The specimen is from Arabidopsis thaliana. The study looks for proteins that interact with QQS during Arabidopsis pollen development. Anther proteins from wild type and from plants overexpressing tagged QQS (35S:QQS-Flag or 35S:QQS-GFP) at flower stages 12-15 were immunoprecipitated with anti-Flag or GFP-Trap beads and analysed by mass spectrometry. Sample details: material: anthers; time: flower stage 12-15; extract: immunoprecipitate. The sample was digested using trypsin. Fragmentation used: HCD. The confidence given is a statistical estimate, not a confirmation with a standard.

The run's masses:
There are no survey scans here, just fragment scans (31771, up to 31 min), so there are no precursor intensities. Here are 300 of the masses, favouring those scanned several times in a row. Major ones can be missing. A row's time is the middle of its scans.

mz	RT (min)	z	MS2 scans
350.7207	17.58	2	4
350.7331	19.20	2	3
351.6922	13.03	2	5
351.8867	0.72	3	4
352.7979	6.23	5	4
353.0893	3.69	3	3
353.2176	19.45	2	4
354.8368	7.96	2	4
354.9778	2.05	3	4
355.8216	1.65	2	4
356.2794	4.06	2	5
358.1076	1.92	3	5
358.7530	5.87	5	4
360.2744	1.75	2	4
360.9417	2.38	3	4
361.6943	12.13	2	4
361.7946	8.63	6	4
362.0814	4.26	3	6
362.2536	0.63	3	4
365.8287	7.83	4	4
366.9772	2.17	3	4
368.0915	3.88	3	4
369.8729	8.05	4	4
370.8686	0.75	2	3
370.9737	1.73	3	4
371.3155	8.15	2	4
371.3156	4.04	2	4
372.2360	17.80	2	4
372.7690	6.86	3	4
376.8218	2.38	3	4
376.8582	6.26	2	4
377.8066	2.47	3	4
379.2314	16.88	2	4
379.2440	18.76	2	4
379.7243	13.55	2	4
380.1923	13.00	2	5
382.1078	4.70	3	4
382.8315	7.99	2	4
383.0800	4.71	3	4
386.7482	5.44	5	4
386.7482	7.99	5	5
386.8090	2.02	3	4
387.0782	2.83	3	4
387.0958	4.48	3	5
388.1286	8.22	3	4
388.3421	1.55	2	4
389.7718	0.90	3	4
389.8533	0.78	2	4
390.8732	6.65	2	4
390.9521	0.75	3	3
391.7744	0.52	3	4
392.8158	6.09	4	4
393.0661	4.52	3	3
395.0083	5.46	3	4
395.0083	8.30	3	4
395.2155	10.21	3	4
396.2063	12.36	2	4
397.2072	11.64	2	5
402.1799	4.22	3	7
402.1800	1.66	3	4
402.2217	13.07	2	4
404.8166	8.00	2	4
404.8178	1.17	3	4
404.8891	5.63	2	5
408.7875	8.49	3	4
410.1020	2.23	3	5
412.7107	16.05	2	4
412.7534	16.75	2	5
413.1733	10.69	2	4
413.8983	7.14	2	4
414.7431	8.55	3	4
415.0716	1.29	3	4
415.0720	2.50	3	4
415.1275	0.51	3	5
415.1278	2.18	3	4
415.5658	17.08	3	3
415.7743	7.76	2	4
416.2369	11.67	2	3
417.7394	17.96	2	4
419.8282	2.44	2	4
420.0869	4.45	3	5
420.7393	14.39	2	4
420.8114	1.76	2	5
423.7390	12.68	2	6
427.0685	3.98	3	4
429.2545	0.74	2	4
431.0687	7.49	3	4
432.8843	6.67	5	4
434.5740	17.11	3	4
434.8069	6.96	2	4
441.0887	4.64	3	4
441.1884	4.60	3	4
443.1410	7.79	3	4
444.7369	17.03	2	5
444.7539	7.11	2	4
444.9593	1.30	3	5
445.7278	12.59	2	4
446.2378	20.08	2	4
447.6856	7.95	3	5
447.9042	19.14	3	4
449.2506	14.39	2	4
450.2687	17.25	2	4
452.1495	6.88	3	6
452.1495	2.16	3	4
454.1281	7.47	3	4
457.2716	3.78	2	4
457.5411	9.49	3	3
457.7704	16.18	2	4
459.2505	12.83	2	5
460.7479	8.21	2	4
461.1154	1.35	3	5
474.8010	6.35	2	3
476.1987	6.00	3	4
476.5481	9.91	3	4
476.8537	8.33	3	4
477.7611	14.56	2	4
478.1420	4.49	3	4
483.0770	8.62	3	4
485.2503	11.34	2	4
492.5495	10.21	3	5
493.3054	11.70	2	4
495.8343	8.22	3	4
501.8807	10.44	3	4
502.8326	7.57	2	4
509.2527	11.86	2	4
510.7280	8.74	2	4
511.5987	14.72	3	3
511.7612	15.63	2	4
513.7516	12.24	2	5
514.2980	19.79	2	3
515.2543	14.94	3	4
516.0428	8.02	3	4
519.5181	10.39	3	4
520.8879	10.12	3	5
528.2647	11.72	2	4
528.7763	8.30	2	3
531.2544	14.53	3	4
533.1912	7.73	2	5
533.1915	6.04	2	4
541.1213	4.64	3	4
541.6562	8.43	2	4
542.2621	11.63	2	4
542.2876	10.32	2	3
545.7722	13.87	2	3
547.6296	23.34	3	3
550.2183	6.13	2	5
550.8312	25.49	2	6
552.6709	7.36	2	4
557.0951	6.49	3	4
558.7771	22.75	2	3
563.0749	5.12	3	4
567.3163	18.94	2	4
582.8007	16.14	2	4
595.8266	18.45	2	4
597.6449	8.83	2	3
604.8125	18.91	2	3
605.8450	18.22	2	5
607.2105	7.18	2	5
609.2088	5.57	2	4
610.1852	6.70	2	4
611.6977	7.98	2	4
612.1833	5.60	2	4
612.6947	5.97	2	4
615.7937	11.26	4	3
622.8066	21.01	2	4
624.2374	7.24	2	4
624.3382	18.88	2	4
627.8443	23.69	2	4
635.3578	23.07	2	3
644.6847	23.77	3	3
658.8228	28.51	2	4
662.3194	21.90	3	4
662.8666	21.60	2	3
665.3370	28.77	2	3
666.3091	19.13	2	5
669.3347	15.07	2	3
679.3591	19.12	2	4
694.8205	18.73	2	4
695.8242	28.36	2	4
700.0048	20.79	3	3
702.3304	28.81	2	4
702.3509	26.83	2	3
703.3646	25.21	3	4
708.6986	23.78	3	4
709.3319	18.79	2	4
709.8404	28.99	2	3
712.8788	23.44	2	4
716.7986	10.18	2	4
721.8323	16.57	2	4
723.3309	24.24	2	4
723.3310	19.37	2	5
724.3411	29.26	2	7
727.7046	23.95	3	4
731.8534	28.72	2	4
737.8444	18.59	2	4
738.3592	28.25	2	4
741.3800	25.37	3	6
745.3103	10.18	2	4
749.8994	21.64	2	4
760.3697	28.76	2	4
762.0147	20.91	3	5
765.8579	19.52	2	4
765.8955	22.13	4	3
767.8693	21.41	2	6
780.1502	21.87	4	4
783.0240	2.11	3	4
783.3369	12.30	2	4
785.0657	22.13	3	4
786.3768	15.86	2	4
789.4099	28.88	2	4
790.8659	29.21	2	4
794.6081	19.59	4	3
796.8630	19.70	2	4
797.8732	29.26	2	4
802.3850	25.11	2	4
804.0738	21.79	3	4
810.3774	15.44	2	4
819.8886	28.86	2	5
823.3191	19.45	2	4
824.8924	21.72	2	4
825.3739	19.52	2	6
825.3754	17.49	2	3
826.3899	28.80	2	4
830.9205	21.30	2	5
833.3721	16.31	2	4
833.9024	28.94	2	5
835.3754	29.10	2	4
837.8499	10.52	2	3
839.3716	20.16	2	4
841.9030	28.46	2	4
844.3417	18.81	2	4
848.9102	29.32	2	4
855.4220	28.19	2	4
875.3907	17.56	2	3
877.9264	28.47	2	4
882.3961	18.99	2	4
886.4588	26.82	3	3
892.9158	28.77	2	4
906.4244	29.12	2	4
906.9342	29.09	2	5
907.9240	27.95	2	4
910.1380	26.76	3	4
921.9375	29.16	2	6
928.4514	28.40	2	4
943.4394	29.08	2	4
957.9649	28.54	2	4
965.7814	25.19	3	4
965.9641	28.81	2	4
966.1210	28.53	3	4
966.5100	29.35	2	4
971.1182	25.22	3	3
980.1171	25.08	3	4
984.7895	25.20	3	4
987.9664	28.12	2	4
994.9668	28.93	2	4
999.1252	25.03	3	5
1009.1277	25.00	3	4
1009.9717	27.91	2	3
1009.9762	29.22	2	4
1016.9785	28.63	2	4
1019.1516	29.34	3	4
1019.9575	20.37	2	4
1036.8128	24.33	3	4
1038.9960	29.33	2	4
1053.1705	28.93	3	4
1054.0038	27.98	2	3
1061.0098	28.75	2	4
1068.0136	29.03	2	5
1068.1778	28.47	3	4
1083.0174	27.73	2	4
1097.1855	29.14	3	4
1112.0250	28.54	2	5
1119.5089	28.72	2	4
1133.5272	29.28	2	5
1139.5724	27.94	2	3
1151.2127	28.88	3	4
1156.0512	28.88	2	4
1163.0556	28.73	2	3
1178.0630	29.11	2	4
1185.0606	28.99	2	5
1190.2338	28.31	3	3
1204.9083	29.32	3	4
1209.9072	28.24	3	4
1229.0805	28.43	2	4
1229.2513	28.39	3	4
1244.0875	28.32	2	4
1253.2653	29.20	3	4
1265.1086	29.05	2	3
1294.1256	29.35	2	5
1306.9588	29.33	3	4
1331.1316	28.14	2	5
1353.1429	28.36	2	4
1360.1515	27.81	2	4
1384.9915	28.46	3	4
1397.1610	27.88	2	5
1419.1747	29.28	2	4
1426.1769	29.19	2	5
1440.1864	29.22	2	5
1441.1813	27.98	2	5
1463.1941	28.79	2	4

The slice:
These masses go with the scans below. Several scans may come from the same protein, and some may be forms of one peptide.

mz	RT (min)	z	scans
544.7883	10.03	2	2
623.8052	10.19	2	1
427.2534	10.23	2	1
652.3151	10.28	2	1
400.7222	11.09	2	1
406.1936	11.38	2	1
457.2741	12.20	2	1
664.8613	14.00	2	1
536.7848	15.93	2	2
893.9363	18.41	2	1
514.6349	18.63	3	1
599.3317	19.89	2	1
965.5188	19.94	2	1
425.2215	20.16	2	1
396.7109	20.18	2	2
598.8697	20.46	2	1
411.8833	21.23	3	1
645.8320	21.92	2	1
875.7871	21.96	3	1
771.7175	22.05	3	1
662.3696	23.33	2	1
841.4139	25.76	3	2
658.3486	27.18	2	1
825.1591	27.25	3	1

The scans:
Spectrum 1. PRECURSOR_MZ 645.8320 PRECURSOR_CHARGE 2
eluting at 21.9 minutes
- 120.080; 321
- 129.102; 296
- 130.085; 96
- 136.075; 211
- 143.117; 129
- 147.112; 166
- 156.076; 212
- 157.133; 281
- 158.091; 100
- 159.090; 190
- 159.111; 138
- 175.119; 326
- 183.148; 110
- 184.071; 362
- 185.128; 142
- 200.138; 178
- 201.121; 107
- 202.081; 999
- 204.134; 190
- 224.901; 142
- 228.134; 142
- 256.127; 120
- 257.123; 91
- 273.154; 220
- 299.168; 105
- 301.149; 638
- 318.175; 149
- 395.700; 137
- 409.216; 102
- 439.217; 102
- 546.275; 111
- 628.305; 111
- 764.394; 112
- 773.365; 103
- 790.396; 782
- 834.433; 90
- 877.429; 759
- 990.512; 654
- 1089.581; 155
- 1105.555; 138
Candidate: [Carbamidomethyl]-SGVLSPFHFSR
Certainty: 75%
Runners-up: none
Protein: Probable cinnamyl alcohol dehydrogenase 9 (CAD9, P42734) (or a close relative), if the peptide is right
Peak annotations: b2 (202.081) | y6 (790.396) | y7 (877.429) | y8 (990.512) | b3 (301.149) | b2-H2O (184.071) | y1 (175.119) | imm(F) (120.080) | a3 (273.154) | y9 (1089.581) | y6++ (395.700) | y4 (546.275) | int LS (201.121) | y6-NH3 (773.365) | y3 (409.216) | y7++ (439.217) | y1-NH3 (158.091)

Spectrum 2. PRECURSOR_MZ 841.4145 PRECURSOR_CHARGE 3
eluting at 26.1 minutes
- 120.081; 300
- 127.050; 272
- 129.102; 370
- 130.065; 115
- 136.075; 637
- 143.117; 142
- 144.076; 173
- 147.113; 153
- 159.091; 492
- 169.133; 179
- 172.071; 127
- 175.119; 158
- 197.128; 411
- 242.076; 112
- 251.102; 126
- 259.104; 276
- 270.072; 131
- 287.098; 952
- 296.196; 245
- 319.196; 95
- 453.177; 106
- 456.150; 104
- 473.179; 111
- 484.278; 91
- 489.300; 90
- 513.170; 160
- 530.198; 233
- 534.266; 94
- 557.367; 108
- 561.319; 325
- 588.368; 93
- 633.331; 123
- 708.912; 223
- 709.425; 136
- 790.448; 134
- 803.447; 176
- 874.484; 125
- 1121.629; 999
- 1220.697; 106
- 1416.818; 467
Candidate: [Carbamidomethyl]-NDWGYSYYPVVPGHEIVGIATK
Certainty: 60%
Runners-up: ND[Carbamidomethyl]WGYSYYPVVPGHEIVGIATK (25%)
Protein: Probable cinnamyl alcohol dehydrogenase 9 (CAD9, P42734)
Peak annotations (first sequence): y11 (1121.629) | b2 (287.098) | imm(Y) (136.075) | imm(W) (159.091) | y14 (1416.818) | int PV (197.128) | y1-H2O (129.102) | y11++ (561.319) | a2 (259.104) | int PVV (296.196) | b4 (530.198) | y14++ (708.912) | int PV-CO (169.133) | a1 (144.076) | b4-NH3 (513.170) | y1 (147.113) | y15++ (790.448) | b2-NH3 (270.072) | b1 (172.071) | int YS (251.102) | int PGHEIV (633.331) | b3 (473.179) | y12 (1220.697) | b3-NH3 (456.150) | y3 (319.196) | int PGHEI (534.266) | y6 (588.368) | y9++ (484.278) | y5 (489.300)

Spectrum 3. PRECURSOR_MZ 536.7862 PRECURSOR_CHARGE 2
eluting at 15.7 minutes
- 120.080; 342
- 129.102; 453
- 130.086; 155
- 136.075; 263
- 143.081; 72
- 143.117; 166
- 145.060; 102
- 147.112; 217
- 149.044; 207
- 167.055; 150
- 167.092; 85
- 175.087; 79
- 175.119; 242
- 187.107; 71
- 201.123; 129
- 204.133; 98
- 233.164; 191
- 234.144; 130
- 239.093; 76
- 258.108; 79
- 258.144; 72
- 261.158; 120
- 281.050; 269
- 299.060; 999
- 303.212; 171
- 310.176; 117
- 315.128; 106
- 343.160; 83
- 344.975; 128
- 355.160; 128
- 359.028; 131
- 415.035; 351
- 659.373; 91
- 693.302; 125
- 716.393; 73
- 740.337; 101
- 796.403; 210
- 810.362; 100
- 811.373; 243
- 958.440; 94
Candidate: AADVGAD[Carbamidomethyl]LVGK
Certainty: 35%
Runners-up: none
Protein: Pyrophosphate-energized vacuolar membrane proton pump 1 (AVP1, P31414), if the peptide is right
Peak annotations: y1-H2O (129.102) | y1 (147.112) | y1-NH3 (130.086) | y2 (204.133) | y6 (659.373) | b3 (258.108) | y7 (716.393) | b2 (143.081) | y2-NH3 (187.107)

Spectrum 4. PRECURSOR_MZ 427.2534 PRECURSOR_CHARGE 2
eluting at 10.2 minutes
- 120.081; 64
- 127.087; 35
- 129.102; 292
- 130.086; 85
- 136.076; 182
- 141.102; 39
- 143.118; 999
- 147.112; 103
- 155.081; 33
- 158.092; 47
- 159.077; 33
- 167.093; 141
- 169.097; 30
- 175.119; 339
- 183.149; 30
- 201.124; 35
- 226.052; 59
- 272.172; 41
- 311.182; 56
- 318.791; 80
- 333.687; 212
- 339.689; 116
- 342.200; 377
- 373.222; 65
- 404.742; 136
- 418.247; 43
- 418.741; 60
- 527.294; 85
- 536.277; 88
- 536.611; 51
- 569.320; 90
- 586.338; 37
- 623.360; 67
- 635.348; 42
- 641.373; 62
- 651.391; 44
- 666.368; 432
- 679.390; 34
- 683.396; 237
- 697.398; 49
Candidate: [Carbamidomethyl]-LPGRPTR
Certainty: 85%
Runners-up: none
Protein: Probable galactinol--sucrose galactosyltransferase 2 (RFS2, Q94A08) (or a close relative)
Peak annotations: a1 (143.118) | y6-NH3 (666.368) | y6++ (342.200) | y1 (175.119) | y6 (683.396) | y6-NH3++ (333.687) | y5-NH3 (569.320) | y3 (373.222) | precursor-NH3++ (418.741) | int PGR (311.182) | y1-NH3 (158.092) | a6 (651.391) | precursor-H2O++ (418.247) | y5 (586.338) | int PG-CO (127.087) | b6 (679.390) | int PG (155.081)

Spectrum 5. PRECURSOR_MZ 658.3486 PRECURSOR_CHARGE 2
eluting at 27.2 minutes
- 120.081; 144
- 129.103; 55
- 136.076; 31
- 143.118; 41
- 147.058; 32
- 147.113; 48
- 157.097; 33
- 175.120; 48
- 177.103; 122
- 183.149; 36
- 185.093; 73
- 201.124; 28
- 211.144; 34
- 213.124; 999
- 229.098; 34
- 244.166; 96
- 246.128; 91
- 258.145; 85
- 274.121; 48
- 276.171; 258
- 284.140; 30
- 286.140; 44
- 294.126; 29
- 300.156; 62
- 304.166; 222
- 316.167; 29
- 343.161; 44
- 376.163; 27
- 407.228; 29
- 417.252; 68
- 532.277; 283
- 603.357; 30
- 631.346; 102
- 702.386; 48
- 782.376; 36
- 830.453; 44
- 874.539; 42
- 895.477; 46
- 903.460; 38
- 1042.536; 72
Candidate: [Carbamidomethyl]-FVIDVANSLSPP
Certainty: 75%
Runners-up: none
Protein: Probable cinnamyl alcohol dehydrogenase 9 (CAD9, P42734), if the peptide is right
Peak annotations: y2 (213.124) | b4 (532.277) | a2 (276.171) | b2 (304.166) | imm(F) (120.081) | a1 (177.103) | b5 (631.346) | int SP (185.093) | b3 (417.252) | y3 (300.156) | b6 (702.386) | int DVA (286.140) | b8 (903.460) | int SP-CO (157.097) | int SL (201.124)

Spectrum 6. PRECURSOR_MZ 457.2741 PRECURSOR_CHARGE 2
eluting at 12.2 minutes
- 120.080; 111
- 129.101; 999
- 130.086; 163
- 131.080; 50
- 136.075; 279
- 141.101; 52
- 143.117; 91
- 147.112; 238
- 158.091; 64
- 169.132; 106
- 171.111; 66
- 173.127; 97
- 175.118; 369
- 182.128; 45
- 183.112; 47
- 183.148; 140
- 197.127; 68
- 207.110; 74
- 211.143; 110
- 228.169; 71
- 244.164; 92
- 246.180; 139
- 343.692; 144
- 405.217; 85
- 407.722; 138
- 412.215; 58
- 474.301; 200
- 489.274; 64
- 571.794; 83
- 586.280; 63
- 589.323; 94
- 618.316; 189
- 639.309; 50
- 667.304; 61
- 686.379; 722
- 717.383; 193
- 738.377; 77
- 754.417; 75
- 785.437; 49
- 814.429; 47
Candidate: KVPDSVIR
Certainty: 90%
Runners-up: none
Protein: DNA repair RAD52-like protein 1, mitochondrial (RAD52-1, Q9FVV7)
Peak annotations: y6 (686.379) | y1 (175.118) | y4 (474.301) | y6++ (343.692) | b2-NH3 (211.143) | y5 (589.323) | b2 (228.169) | y1-NH3 (158.091) | y7 (785.437)

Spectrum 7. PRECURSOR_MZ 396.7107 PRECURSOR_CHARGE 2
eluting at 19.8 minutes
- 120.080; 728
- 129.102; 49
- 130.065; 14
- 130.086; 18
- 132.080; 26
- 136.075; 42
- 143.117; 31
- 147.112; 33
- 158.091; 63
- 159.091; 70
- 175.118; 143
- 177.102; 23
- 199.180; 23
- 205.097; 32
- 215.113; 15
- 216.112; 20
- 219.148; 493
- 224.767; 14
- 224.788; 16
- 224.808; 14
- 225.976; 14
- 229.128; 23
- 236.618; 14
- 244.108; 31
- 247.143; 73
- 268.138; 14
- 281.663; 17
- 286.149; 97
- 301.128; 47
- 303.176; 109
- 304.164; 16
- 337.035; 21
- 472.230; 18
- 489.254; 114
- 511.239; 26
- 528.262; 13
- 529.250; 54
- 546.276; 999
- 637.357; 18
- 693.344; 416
Candidate: VFGWGAR
Certainty: 98%
Runners-up: none
Protein: Probable cinnamyl alcohol dehydrogenase 9 (CAD9, P42734)
Peak annotations: y5 (546.276) | imm(F) (120.080) | a2 (219.148) | y6 (693.344) | y1 (175.118) | y4 (489.254) | y3 (303.176) | b2 (247.143) | imm(W) (159.091) | y1-NH3 (158.091) | b5-H2O (529.250) | int GWG (301.128) | int FG (205.097) | int GW (244.108) | int FG-CO (177.102) | y2-NH3 (229.128) | int GW-CO (216.112) | b4-H2O (472.230) | b3 (304.164) | y4-NH3++ (236.618)

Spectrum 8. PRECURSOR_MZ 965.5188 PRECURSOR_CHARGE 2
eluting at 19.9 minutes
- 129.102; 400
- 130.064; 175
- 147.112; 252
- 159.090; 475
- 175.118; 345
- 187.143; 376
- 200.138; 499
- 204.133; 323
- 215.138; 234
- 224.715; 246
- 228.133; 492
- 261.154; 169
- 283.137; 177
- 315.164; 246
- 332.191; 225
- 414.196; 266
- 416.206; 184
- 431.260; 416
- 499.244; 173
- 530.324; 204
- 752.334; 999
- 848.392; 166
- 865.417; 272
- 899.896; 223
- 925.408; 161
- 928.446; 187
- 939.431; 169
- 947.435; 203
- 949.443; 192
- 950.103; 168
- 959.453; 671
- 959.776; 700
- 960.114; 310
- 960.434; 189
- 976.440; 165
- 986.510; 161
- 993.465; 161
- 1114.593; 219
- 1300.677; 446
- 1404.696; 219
Candidate: TITSNISVQNDNLVVQGK
Certainty: 99%
Runners-up: none
Protein: Probable galactinol--sucrose galactosyltransferase 2 (RFS2, Q94A08)
Peak annotations: y12 (1300.677) | y4 (431.260) | y1-H2O (129.102) | a2 (187.143) | y2 (204.133) | y1 (147.112) | y3-NH3 (315.164) | b2 (215.138) | y3 (332.191) | y5 (530.324) | b5-H2O (499.244)

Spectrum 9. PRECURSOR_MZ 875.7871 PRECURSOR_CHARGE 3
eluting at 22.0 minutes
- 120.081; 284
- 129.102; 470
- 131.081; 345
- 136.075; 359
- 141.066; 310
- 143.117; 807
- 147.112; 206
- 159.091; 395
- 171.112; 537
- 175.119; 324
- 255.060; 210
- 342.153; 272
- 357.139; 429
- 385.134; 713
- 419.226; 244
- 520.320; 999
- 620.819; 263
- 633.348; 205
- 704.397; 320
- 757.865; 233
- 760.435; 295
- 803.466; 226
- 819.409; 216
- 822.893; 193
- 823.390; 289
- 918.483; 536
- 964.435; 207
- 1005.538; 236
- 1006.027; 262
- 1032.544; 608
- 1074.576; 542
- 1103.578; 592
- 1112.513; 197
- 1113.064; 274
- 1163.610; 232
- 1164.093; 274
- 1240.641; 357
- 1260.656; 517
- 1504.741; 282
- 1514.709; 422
Candidate: AVETSQGTHLVYVHAGTNPFEVIR
Certainty: 90%
Runners-up: none
Protein: Probable galactinol--sucrose galactosyltransferase 2 (RFS2, Q94A08)
Peak annotations: a2 (143.117) | y9 (1032.544) | y10 (1103.578) | b2 (171.112) | imm(Y) (136.075) | y11 (1240.641) | y1 (175.119) | y6 (760.435) | imm(F) (120.081) | b14-H2O (1504.741) | y20++ (1113.064) | y11++ (620.819) | y18++ (1005.538) | y21++ (1163.610)

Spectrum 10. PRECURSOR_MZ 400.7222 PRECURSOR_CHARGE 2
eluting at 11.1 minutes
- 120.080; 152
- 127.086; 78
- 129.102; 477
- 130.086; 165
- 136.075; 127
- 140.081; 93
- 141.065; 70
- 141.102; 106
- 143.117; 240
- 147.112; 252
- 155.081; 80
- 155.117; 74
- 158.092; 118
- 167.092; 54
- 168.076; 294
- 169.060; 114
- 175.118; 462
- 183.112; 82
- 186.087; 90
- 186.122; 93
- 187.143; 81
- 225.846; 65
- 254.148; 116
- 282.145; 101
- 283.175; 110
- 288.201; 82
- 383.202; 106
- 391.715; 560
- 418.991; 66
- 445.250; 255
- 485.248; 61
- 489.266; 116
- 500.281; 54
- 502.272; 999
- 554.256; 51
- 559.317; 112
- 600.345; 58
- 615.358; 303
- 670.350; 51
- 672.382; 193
Candidate: QGLGGNVR
Certainty: 99%
Runners-up: none
Protein: Long chain acyl-CoA synthetase 4 (LACS4, Q9T0A0) (or a close relative)
Peak annotations: y5 (502.272) | precursor-H2O++ (391.715) | y1 (175.118) | y6 (615.358) | b2-H2O (168.076) | y4 (445.250) | y7 (672.382) | a2 (158.092) | b2-NH3 (169.060) | b3-NH3 (282.145) | b2 (186.087) | y5-NH3 (485.248)

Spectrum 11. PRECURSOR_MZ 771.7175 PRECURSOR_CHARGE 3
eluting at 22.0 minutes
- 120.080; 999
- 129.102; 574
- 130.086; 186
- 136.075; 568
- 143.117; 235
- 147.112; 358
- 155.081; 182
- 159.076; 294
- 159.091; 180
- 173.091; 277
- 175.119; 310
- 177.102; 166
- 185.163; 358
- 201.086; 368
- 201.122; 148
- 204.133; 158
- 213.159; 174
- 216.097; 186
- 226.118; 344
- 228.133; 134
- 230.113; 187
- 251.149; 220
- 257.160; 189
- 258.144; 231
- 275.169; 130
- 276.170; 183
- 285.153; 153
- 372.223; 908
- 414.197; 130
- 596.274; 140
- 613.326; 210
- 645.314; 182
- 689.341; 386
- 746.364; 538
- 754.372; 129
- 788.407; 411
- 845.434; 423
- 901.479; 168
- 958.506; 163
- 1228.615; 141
Candidate: AEEAINHLGADSFLVTTD[Carbamidomethyl]PQK
Certainty: 35%
Runners-up: none
Protein: Probable cinnamyl alcohol dehydrogenase 9 (CAD9, P42734), if the peptide is right
Peak annotations: imm(F) (120.080) | y3 (372.223) | y1-H2O (129.102) | y6 (746.364) | y7 (845.434) | b2 (201.086) | y1 (147.112) | int LV-CO (185.163) | int PQ (226.118) | a2 (173.091) | y2-NH3 (258.144) | int HL (251.149) | y2-H2O (257.160) | y1-NH3 (130.086) | y5 (645.314) | int LV (213.159) | y8 (958.506) | int VT (201.122) | b12-NH3++ (596.274) | int IN (228.133) | y2 (275.169)

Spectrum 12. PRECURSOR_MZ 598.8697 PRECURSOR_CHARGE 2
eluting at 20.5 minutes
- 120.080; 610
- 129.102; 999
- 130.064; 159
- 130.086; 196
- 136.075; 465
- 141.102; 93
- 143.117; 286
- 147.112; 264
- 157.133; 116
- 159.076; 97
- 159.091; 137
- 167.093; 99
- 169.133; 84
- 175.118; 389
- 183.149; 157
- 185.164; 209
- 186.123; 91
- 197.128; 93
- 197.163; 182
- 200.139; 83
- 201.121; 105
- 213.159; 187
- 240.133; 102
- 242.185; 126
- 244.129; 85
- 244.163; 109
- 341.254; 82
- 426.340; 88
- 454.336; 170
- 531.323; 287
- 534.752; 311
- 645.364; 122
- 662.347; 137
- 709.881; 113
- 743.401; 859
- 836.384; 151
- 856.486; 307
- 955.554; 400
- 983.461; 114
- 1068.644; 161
Candidate: KLVLPDGSVLR
Certainty: 99%
Runners-up: none
Protein: Probable galactinol--sucrose galactosyltransferase 2 (RFS2, Q94A08)
Peak annotations: y7 (743.401) | y9 (955.554) | y1 (175.118) | y8 (856.486) | y5 (531.323) | b4 (454.336) | y10 (1068.644) | b2 (242.185) | a4 (426.340) | int GSV (244.129) | b3 (341.254)

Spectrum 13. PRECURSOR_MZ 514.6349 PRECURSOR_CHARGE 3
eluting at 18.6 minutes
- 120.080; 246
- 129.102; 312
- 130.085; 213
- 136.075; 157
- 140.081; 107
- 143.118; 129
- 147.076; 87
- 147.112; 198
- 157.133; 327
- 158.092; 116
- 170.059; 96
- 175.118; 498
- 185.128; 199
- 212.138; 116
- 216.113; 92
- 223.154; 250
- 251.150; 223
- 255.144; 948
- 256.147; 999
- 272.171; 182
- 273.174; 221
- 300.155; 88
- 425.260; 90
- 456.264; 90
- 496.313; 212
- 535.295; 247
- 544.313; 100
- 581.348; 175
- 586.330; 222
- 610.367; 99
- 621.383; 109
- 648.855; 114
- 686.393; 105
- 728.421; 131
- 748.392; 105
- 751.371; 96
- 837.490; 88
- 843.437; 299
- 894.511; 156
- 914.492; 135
Candidate: HLGVAGLGGLGH[Carbamidomethyl]VAVK
Certainty: 35%
Runners-up: none
Protein: Probable cinnamyl alcohol dehydrogenase 9 (CAD9, P42734), if the peptide is right
Peak annotations: y1-H2O (129.102) | a2 (223.154) | b6 (535.295) | b2 (251.150) | y1-NH3 (130.085) | y1 (147.112) | y9 (894.511) | b14++ (648.855) | y5 (610.367) | y8 (837.490)

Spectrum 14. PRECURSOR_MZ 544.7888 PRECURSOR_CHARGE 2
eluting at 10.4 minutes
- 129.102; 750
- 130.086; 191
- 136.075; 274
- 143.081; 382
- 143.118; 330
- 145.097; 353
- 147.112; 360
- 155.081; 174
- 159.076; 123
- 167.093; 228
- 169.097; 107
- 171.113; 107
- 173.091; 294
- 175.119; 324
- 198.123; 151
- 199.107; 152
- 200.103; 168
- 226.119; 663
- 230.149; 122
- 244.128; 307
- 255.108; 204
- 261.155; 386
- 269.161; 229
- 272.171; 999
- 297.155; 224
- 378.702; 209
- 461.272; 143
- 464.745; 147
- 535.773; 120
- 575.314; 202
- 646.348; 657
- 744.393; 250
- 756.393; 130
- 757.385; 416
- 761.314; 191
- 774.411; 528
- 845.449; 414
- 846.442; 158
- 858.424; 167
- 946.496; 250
Candidate: AATAQANSLNK
Certainty: 99%
Runners-up: none
Protein: Vesicle-associated membrane protein 721 (VAMP721, Q9ZTW3) (or a close relative)
Peak annotations: y1-H2O (129.102) | b3-H2O (226.119) | y6 (646.348) | y7 (774.411) | y7-NH3 (757.385) | y8 (845.449) | y2 (261.155) | b2 (143.081) | y1 (147.112) | int AT-CO (145.097) | b3 (244.128) | int AT (173.091) | y9 (946.496) | b4-H2O (297.155) | y7-H2O++ (378.702) | y5 (575.314) | y1-NH3 (130.086) | int AT-H2O (155.081) | int AQ (200.103) | y9-H2O++ (464.745) | y4 (461.272) | y7-H2O (756.393) | precursor-H2O++ (535.773)

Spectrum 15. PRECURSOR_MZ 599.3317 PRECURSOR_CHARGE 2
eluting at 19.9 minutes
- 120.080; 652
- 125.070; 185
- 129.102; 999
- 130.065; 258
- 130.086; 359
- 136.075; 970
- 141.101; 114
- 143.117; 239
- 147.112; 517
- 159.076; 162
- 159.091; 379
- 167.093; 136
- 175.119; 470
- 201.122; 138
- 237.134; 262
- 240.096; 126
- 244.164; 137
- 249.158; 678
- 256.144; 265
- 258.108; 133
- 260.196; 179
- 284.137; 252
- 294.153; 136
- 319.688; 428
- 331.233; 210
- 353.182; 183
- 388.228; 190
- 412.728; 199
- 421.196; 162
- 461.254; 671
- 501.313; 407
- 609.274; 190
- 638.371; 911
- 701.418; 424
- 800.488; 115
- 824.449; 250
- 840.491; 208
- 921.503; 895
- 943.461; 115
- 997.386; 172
Candidate: YIPWHIVNR
Certainty: 99%
Runners-up: none
Protein: DNA repair RAD52-like protein 1, mitochondrial (RAD52-1, Q9FVV7)
Peak annotations: imm(Y) (136.075) | y5 (638.371) | y7 (921.503) | a2 (249.158) | y7++ (461.254) | y1 (175.119) | y5++ (319.688) | y4 (501.313) | imm(W) (159.091) | int PW-CO (256.144) | int PW (284.137) | y6 (824.449) | y6++ (412.728) | y3 (388.228) | int PWH (421.196)

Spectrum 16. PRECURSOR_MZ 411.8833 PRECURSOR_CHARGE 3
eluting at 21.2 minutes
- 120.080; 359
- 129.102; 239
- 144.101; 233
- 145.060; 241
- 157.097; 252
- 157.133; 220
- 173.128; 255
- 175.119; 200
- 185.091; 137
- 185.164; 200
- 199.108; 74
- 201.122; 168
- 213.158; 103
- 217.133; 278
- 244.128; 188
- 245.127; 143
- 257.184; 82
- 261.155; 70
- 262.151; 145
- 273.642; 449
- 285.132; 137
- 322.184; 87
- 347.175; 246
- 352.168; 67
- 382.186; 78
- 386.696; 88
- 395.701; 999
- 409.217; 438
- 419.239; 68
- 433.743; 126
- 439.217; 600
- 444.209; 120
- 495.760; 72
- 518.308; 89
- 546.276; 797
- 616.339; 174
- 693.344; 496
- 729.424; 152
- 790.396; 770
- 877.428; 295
Candidate: SGVLSPFHFSR
Certainty: 99%
Runners-up: none
Protein: Probable cinnamyl alcohol dehydrogenase 9 (CAD9, P42734) (or a close relative)
Peak annotations: y6++ (395.701) | y4 (546.276) | y6 (790.396) | y7++ (439.217) | y5 (693.344) | y4++ (273.642) | y3 (409.217) | imm(F) (120.080) | y7 (877.428) | int PF-CO (217.133) | int LS-CO (173.128) | int GV (157.097) | y5++ (347.175) | b2 (145.060) | int GV-CO (129.102) | int VL-CO (185.164) | y1 (175.119) | b3 (244.128) | int LS (201.122) | y2 (262.151) | int PF (245.127) | int SP (185.091) | int FH (285.132) | int VL (213.158) | y6-H2O++ (386.696) | int PFH (382.186) | y8++ (495.760)

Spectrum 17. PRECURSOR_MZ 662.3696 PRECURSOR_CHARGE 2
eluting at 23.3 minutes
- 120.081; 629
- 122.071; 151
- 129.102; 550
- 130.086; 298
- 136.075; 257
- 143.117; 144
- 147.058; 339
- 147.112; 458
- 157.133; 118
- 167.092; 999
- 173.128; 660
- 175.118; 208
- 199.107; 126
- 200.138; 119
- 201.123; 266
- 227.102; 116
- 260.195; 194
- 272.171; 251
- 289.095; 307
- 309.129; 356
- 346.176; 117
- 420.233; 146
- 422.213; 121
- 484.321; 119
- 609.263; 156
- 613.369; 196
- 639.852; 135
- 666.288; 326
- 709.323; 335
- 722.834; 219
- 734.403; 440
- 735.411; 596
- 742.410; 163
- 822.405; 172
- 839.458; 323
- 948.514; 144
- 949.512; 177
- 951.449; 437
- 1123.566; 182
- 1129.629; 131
Candidate: H[Carbamidomethyl]NITADIELIK
Certainty: 40%
Runners-up: [Carbamidomethyl]-HNITADIELIK (35%)
Protein: Probable cinnamyl alcohol dehydrogenase 9 (CAD9, P42734), if the peptide is right
Peak annotations (first sequence): a1 (167.092) | y1-H2O (129.102) | y1 (147.112) | b8 (951.449) | b2 (309.129) | b6 (709.323) | y1-NH3 (130.086) | y2 (260.195) | b7 (822.405) | b3 (422.213)

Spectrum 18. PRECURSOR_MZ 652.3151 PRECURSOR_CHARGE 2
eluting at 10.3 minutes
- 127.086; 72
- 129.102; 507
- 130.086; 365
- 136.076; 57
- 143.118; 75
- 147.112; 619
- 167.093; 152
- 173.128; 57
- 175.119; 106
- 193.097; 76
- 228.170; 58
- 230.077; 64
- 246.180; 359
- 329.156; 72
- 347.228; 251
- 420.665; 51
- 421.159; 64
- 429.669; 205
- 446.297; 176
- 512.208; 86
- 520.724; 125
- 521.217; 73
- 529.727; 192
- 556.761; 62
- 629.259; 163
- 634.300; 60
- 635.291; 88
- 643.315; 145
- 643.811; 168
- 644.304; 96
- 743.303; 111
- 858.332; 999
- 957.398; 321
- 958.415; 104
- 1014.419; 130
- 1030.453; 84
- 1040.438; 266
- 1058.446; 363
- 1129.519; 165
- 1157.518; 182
Candidate: RD[Carbamidomethyl]NGENDVTVK
Certainty: 40%
Runners-up: [Carbamidomethyl]-RDNGENDVTVK (30%)
Protein: Probable cinnamyl alcohol dehydrogenase 9 (CAD9, P42734), if the peptide is right
Peak annotations (first sequence): b7 (858.332) | y1 (147.112) | y1-H2O (129.102) | y1-NH3 (130.086) | b9 (1058.446) | y2 (246.180) | b8 (957.398) | b9-H2O (1040.438) | y3 (347.228) | b7++ (429.669) | b9++ (529.727) | b10 (1157.518) | y4 (446.297) | y10-H2O (1129.519) | b5 (629.259) | b9-H2O++ (520.724) | b6 (743.303) | a9 (1030.453) | b9-NH3++ (521.217) | b2 (329.156) | int ND (230.077) | b7-NH3++ (421.159) | y2-H2O (228.170) | b7-H2O++ (420.665)

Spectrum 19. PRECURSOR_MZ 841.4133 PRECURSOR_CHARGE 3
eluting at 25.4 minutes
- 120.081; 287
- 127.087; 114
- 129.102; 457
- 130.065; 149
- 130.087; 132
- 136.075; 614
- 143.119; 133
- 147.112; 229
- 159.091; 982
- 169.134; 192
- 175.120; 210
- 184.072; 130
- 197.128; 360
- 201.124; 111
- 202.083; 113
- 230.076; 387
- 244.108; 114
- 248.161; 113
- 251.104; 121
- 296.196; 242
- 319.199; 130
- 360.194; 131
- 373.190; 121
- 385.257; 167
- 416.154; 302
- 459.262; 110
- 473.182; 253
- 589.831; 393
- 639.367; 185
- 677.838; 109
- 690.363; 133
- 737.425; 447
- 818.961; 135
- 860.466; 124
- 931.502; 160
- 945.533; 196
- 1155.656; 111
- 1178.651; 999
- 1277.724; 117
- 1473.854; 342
Candidate: NDWGYSYYPVVPGH[Carbamidomethyl]EIVGIATK
Certainty: 25%
Runners-up: NDWGYSYYPVVPGHE[Carbamidomethyl]IVGIATK (10%)
Protein: Probable cinnamyl alcohol dehydrogenase 9 (CAD9, P42734), if the peptide is right
Peak annotations (first sequence): y11 (1178.651) | imm(W) (159.091) | imm(Y) (136.075) | y1-H2O (129.102) | y14++ (737.425) | y11++ (589.831) | b2 (230.076) | int PV (197.128) | y14 (1473.854) | b3 (416.154) | b4 (473.182) | int PVV (296.196) | y1 (147.112) | int PV-CO (169.134) | y12++ (639.367) | y15++ (818.961) | int PGH[Carbamidomethyl]EIV (690.363) | y1-NH3 (130.087) | int YPV (360.194) | y3 (319.199) | int YS (251.104) | y12 (1277.724) | int WG (244.108) | a2 (202.083) | y2 (248.161) | int YPVV (459.262)

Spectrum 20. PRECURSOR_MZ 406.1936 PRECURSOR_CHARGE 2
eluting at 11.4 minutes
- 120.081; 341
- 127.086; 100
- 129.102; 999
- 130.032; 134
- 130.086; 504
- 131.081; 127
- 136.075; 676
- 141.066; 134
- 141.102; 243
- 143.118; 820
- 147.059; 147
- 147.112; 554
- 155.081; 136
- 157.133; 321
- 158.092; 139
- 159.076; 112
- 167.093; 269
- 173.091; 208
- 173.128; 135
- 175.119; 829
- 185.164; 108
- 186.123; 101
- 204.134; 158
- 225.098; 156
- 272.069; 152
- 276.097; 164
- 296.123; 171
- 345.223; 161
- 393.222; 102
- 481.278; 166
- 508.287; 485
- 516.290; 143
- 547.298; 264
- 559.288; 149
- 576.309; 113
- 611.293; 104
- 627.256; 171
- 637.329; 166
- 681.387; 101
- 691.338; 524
Candidate: AEAM[Oxidation]AFR
Certainty: 90%
Runners-up: none
Protein: DNA repair RAD52-like protein 1, mitochondrial (RAD52-1, Q9FVV7)
Peak annotations: y1 (175.119) | imm(F) (120.081) | y5-CH4SO (547.298) | a2 (173.091) | y1-NH3 (158.092) | y5 (611.293) | y3 (393.222)

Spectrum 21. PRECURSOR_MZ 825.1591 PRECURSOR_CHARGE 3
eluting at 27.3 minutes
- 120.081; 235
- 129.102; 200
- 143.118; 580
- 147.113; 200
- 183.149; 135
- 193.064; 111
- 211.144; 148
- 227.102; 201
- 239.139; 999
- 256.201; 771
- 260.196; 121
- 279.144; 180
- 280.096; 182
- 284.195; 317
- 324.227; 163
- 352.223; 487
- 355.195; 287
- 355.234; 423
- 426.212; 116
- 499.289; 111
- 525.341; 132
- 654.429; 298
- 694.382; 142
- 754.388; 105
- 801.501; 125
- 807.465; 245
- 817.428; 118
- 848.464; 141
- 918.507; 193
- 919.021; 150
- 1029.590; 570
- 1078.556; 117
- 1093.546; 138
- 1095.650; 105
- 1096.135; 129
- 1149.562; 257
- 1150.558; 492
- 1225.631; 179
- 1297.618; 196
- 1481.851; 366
Candidate: [Carbamidomethyl]-LIALGLPEKPLELPMFPLVLGR
Certainty: 40%
Runners-up: none
Protein: Probable cinnamyl alcohol dehydrogenase 9 (CAD9, P42734), if the peptide is right
Peak annotations: a2 (256.201) | a1 (143.118) | y9 (1029.590) | b3 (355.234) | y13 (1481.851) | b2 (284.195) | y6 (654.429) | int PEK (355.195) | imm(F) (120.081) | b5 (525.341) | y7 (801.501) | y20++ (1095.650)

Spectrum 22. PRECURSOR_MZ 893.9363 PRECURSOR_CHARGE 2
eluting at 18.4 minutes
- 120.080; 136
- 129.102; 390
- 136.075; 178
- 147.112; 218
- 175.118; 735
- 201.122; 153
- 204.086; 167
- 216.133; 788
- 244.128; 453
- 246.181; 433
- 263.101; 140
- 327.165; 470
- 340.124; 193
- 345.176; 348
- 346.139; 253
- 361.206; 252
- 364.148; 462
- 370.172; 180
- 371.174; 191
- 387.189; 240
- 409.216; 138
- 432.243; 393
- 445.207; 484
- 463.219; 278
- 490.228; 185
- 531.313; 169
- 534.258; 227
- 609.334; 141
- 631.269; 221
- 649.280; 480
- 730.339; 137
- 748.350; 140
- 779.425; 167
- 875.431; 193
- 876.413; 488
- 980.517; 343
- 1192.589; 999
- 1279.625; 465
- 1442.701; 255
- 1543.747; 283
Candidate: [Carbamidomethyl]-SVTYSPDGNTVTVAYR
Certainty: 65%
Runners-up: none
Protein: DNA repair RAD52-like protein 1, mitochondrial (RAD52-1, Q9FVV7), if the peptide is right
Peak annotations: y11 (1192.589) | a2 (216.133) | y1 (175.118) | b3-H2O (327.165) | y12 (1279.625) | b2 (244.128) | b3 (345.176) | y9 (980.517) | y14 (1543.747) | y13 (1442.701) | b4-H2O (490.228) | imm(Y) (136.075) | int VT (201.122) | y5 (609.334) | y3 (409.216)

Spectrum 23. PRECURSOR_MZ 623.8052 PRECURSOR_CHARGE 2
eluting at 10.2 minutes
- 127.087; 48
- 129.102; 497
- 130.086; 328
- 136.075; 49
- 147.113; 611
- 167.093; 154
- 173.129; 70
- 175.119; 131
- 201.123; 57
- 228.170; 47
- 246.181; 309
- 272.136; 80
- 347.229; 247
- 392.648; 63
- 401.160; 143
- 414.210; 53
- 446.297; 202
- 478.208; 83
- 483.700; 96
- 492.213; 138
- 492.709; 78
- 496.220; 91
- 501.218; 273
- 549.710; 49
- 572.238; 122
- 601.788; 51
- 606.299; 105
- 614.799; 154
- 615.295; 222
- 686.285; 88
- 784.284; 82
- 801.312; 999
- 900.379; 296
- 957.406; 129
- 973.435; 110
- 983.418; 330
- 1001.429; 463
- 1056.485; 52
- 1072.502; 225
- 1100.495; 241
Candidate: RDNGENDVTVK
Certainty: 99%
Runners-up: none
Protein: Probable cinnamyl alcohol dehydrogenase 9 (CAD9, P42734)
Peak annotations: b7 (801.312) | y1 (147.113) | y1-H2O (129.102) | b9 (1001.429) | b9-H2O (983.418) | y1-NH3 (130.086) | y2 (246.181) | b8 (900.379) | b9++ (501.218) | y3 (347.229) | b10 (1100.495) | a10 (1072.502) | precursor-NH3++ (615.295) | y4 (446.297) | precursor-H2O++ (614.799) | b7++ (401.160) | b9-H2O++ (492.213) | b5 (572.238) | a9 (973.435) | b6 (686.285) | b7-NH3 (784.284) | b2 (272.136) | b9-NH3++ (492.709) | int VT-CO (173.129) | b7-NH3++ (392.648) | int VT (201.123) | y2-H2O (228.170)

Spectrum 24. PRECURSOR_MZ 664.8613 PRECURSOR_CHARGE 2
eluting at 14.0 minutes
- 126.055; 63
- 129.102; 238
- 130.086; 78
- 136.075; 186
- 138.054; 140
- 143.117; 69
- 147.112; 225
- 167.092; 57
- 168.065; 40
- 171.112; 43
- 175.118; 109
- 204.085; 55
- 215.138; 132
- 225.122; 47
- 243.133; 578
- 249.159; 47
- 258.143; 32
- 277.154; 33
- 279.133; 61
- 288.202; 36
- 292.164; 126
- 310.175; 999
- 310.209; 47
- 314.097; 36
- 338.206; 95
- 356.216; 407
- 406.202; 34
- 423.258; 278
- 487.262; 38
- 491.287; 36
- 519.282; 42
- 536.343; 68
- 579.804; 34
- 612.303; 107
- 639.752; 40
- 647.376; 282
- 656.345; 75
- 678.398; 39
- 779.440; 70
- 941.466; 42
Candidate: AVANH[Carbamidomethyl]TTAAFIR
Certainty: 40%
Runners-up: none
Protein: 26S proteasome regulatory subunit 6B homolog (RPT3, Q9SEI4), if the peptide is right
Peak annotations: y1 (175.118) | precursor-NH3++ (656.345) | y7 (779.440) | a2 (143.117) | b2 (171.112) | y8++ (487.262) | y2 (288.202) | y10++ (579.804)

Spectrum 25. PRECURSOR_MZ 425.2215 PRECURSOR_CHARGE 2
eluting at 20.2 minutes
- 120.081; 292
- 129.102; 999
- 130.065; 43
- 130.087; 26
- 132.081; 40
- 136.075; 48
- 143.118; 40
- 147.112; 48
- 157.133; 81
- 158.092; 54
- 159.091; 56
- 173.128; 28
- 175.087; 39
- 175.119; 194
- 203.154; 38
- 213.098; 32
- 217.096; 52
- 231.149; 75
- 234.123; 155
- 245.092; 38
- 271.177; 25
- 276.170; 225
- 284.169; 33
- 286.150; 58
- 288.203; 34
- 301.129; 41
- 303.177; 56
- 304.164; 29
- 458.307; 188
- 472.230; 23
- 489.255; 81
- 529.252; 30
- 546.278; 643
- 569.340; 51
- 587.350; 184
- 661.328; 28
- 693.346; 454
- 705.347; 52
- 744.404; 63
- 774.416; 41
Against scan 7, the neutral mass is about 57.02 Da heavier. Shared peaks include that scan's y1, y3, y4, y5 and y6. Shifted by that mass: that scan's b2 to 304.164.
Candidate: [Carbamidomethyl]-VFGWGAR
Certainty: 85%
Runners-up: none
Protein: Probable cinnamyl alcohol dehydrogenase 9 (CAD9, P42734)
Peak annotations: a1 (129.102) | y5 (546.278) | y6 (693.346) | imm(F) (120.081) | a2 (276.170) | y1 (175.119) | y4 (489.255) | y3 (303.177) | imm(W) (159.091) | y1-NH3 (158.092) | int GWG (301.129) | b4-H2O (529.252) | b2 (304.164) | y4-NH3 (472.230)

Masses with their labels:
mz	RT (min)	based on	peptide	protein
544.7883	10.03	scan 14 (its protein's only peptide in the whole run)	AATAQANSLNK	VAMP721 (or a close relative) (rests on one peptide)
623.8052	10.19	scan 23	RDNGENDVTVK	CAD9
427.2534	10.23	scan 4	[Carbamidomethyl]-LPGRPTR	RFS2 (or a close relative)
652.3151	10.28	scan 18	RD[Carbamidomethyl]NGENDVTVK (only a guess)	CAD9, if the peptide is right
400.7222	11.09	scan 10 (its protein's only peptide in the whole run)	QGLGGNVR	LACS4 (or a close relative) (rests on one peptide)
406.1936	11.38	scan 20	AEAM[Oxidation]AFR	RAD52-1
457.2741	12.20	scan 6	KVPDSVIR	RAD52-1
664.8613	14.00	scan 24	AVANH[Carbamidomethyl]TTAAFIR (only a guess)	RPT3, if the peptide is right
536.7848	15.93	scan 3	AADVGAD[Carbamidomethyl]LVGK (only a guess)	AVP1, if the peptide is right
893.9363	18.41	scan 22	[Carbamidomethyl]-SVTYSPDGNTVTVAYR (uncertain)	RAD52-1, if the peptide is right
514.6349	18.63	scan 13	HLGVAGLGGLGH[Carbamidomethyl]VAVK (only a guess)	CAD9, if the peptide is right
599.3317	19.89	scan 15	YIPWHIVNR	RAD52-1
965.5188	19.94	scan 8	TITSNISVQNDNLVVQGK	RFS2
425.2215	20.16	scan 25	[Carbamidomethyl]-VFGWGAR	CAD9
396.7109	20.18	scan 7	VFGWGAR	CAD9
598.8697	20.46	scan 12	KLVLPDGSVLR	RFS2
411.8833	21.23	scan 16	SGVLSPFHFSR	CAD9 (or a close relative)
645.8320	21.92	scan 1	[Carbamidomethyl]-SGVLSPFHFSR (uncertain)	CAD9 (or a close relative), if the peptide is right
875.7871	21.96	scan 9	AVETSQGTHLVYVHAGTNPFEVIR	RFS2
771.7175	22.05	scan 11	AEEAINHLGADSFLVTTD[Carbamidomethyl]PQK (only a guess)	CAD9, if the peptide is right
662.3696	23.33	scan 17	H[Carbamidomethyl]NITADIELIK (only a guess)	CAD9, if the peptide is right
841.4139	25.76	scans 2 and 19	[Carbamidomethyl]-NDWGYSYYPVVPGHEIVGIATK (site uncertain)	CAD9
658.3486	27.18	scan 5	[Carbamidomethyl]-FVIDVANSLSPP (uncertain)	CAD9, if the peptide is right
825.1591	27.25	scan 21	[Carbamidomethyl]-LIALGLPEKPLELPMFPLVLGR (only a guess)	CAD9, if the peptide is right

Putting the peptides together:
- Scans 2, 7, 16, 23 and 25: 4 peptides of Probable cinnamyl alcohol dehydrogenase 9 (CAD9, P42734). These scans cover residues 13-19, 22-43 and 59-80 of its 360 residues. 1 of the peptides could also come from a close relative. Scans 1, 5, 11, 13, 17, 18, 19 and 21 may belong here too.
- Scans 4, 8, 9 and 12: 4 peptides of Probable galactinol--sucrose galactosyltransferase 2 (RFS2, Q94A08). These scans cover residues 2-19, 149-172, 520-530 and 533-539 of its 773 residues. 1 of the peptides could also come from a close relative.
- Scans 6, 15 and 20: 3 peptides of DNA repair RAD52-like protein 1, mitochondrial (RAD52-1, Q9FVV7). These scans cover residues 64-71, 82-90 and 152-158 of its 176 residues. Scan 22 may belong here too.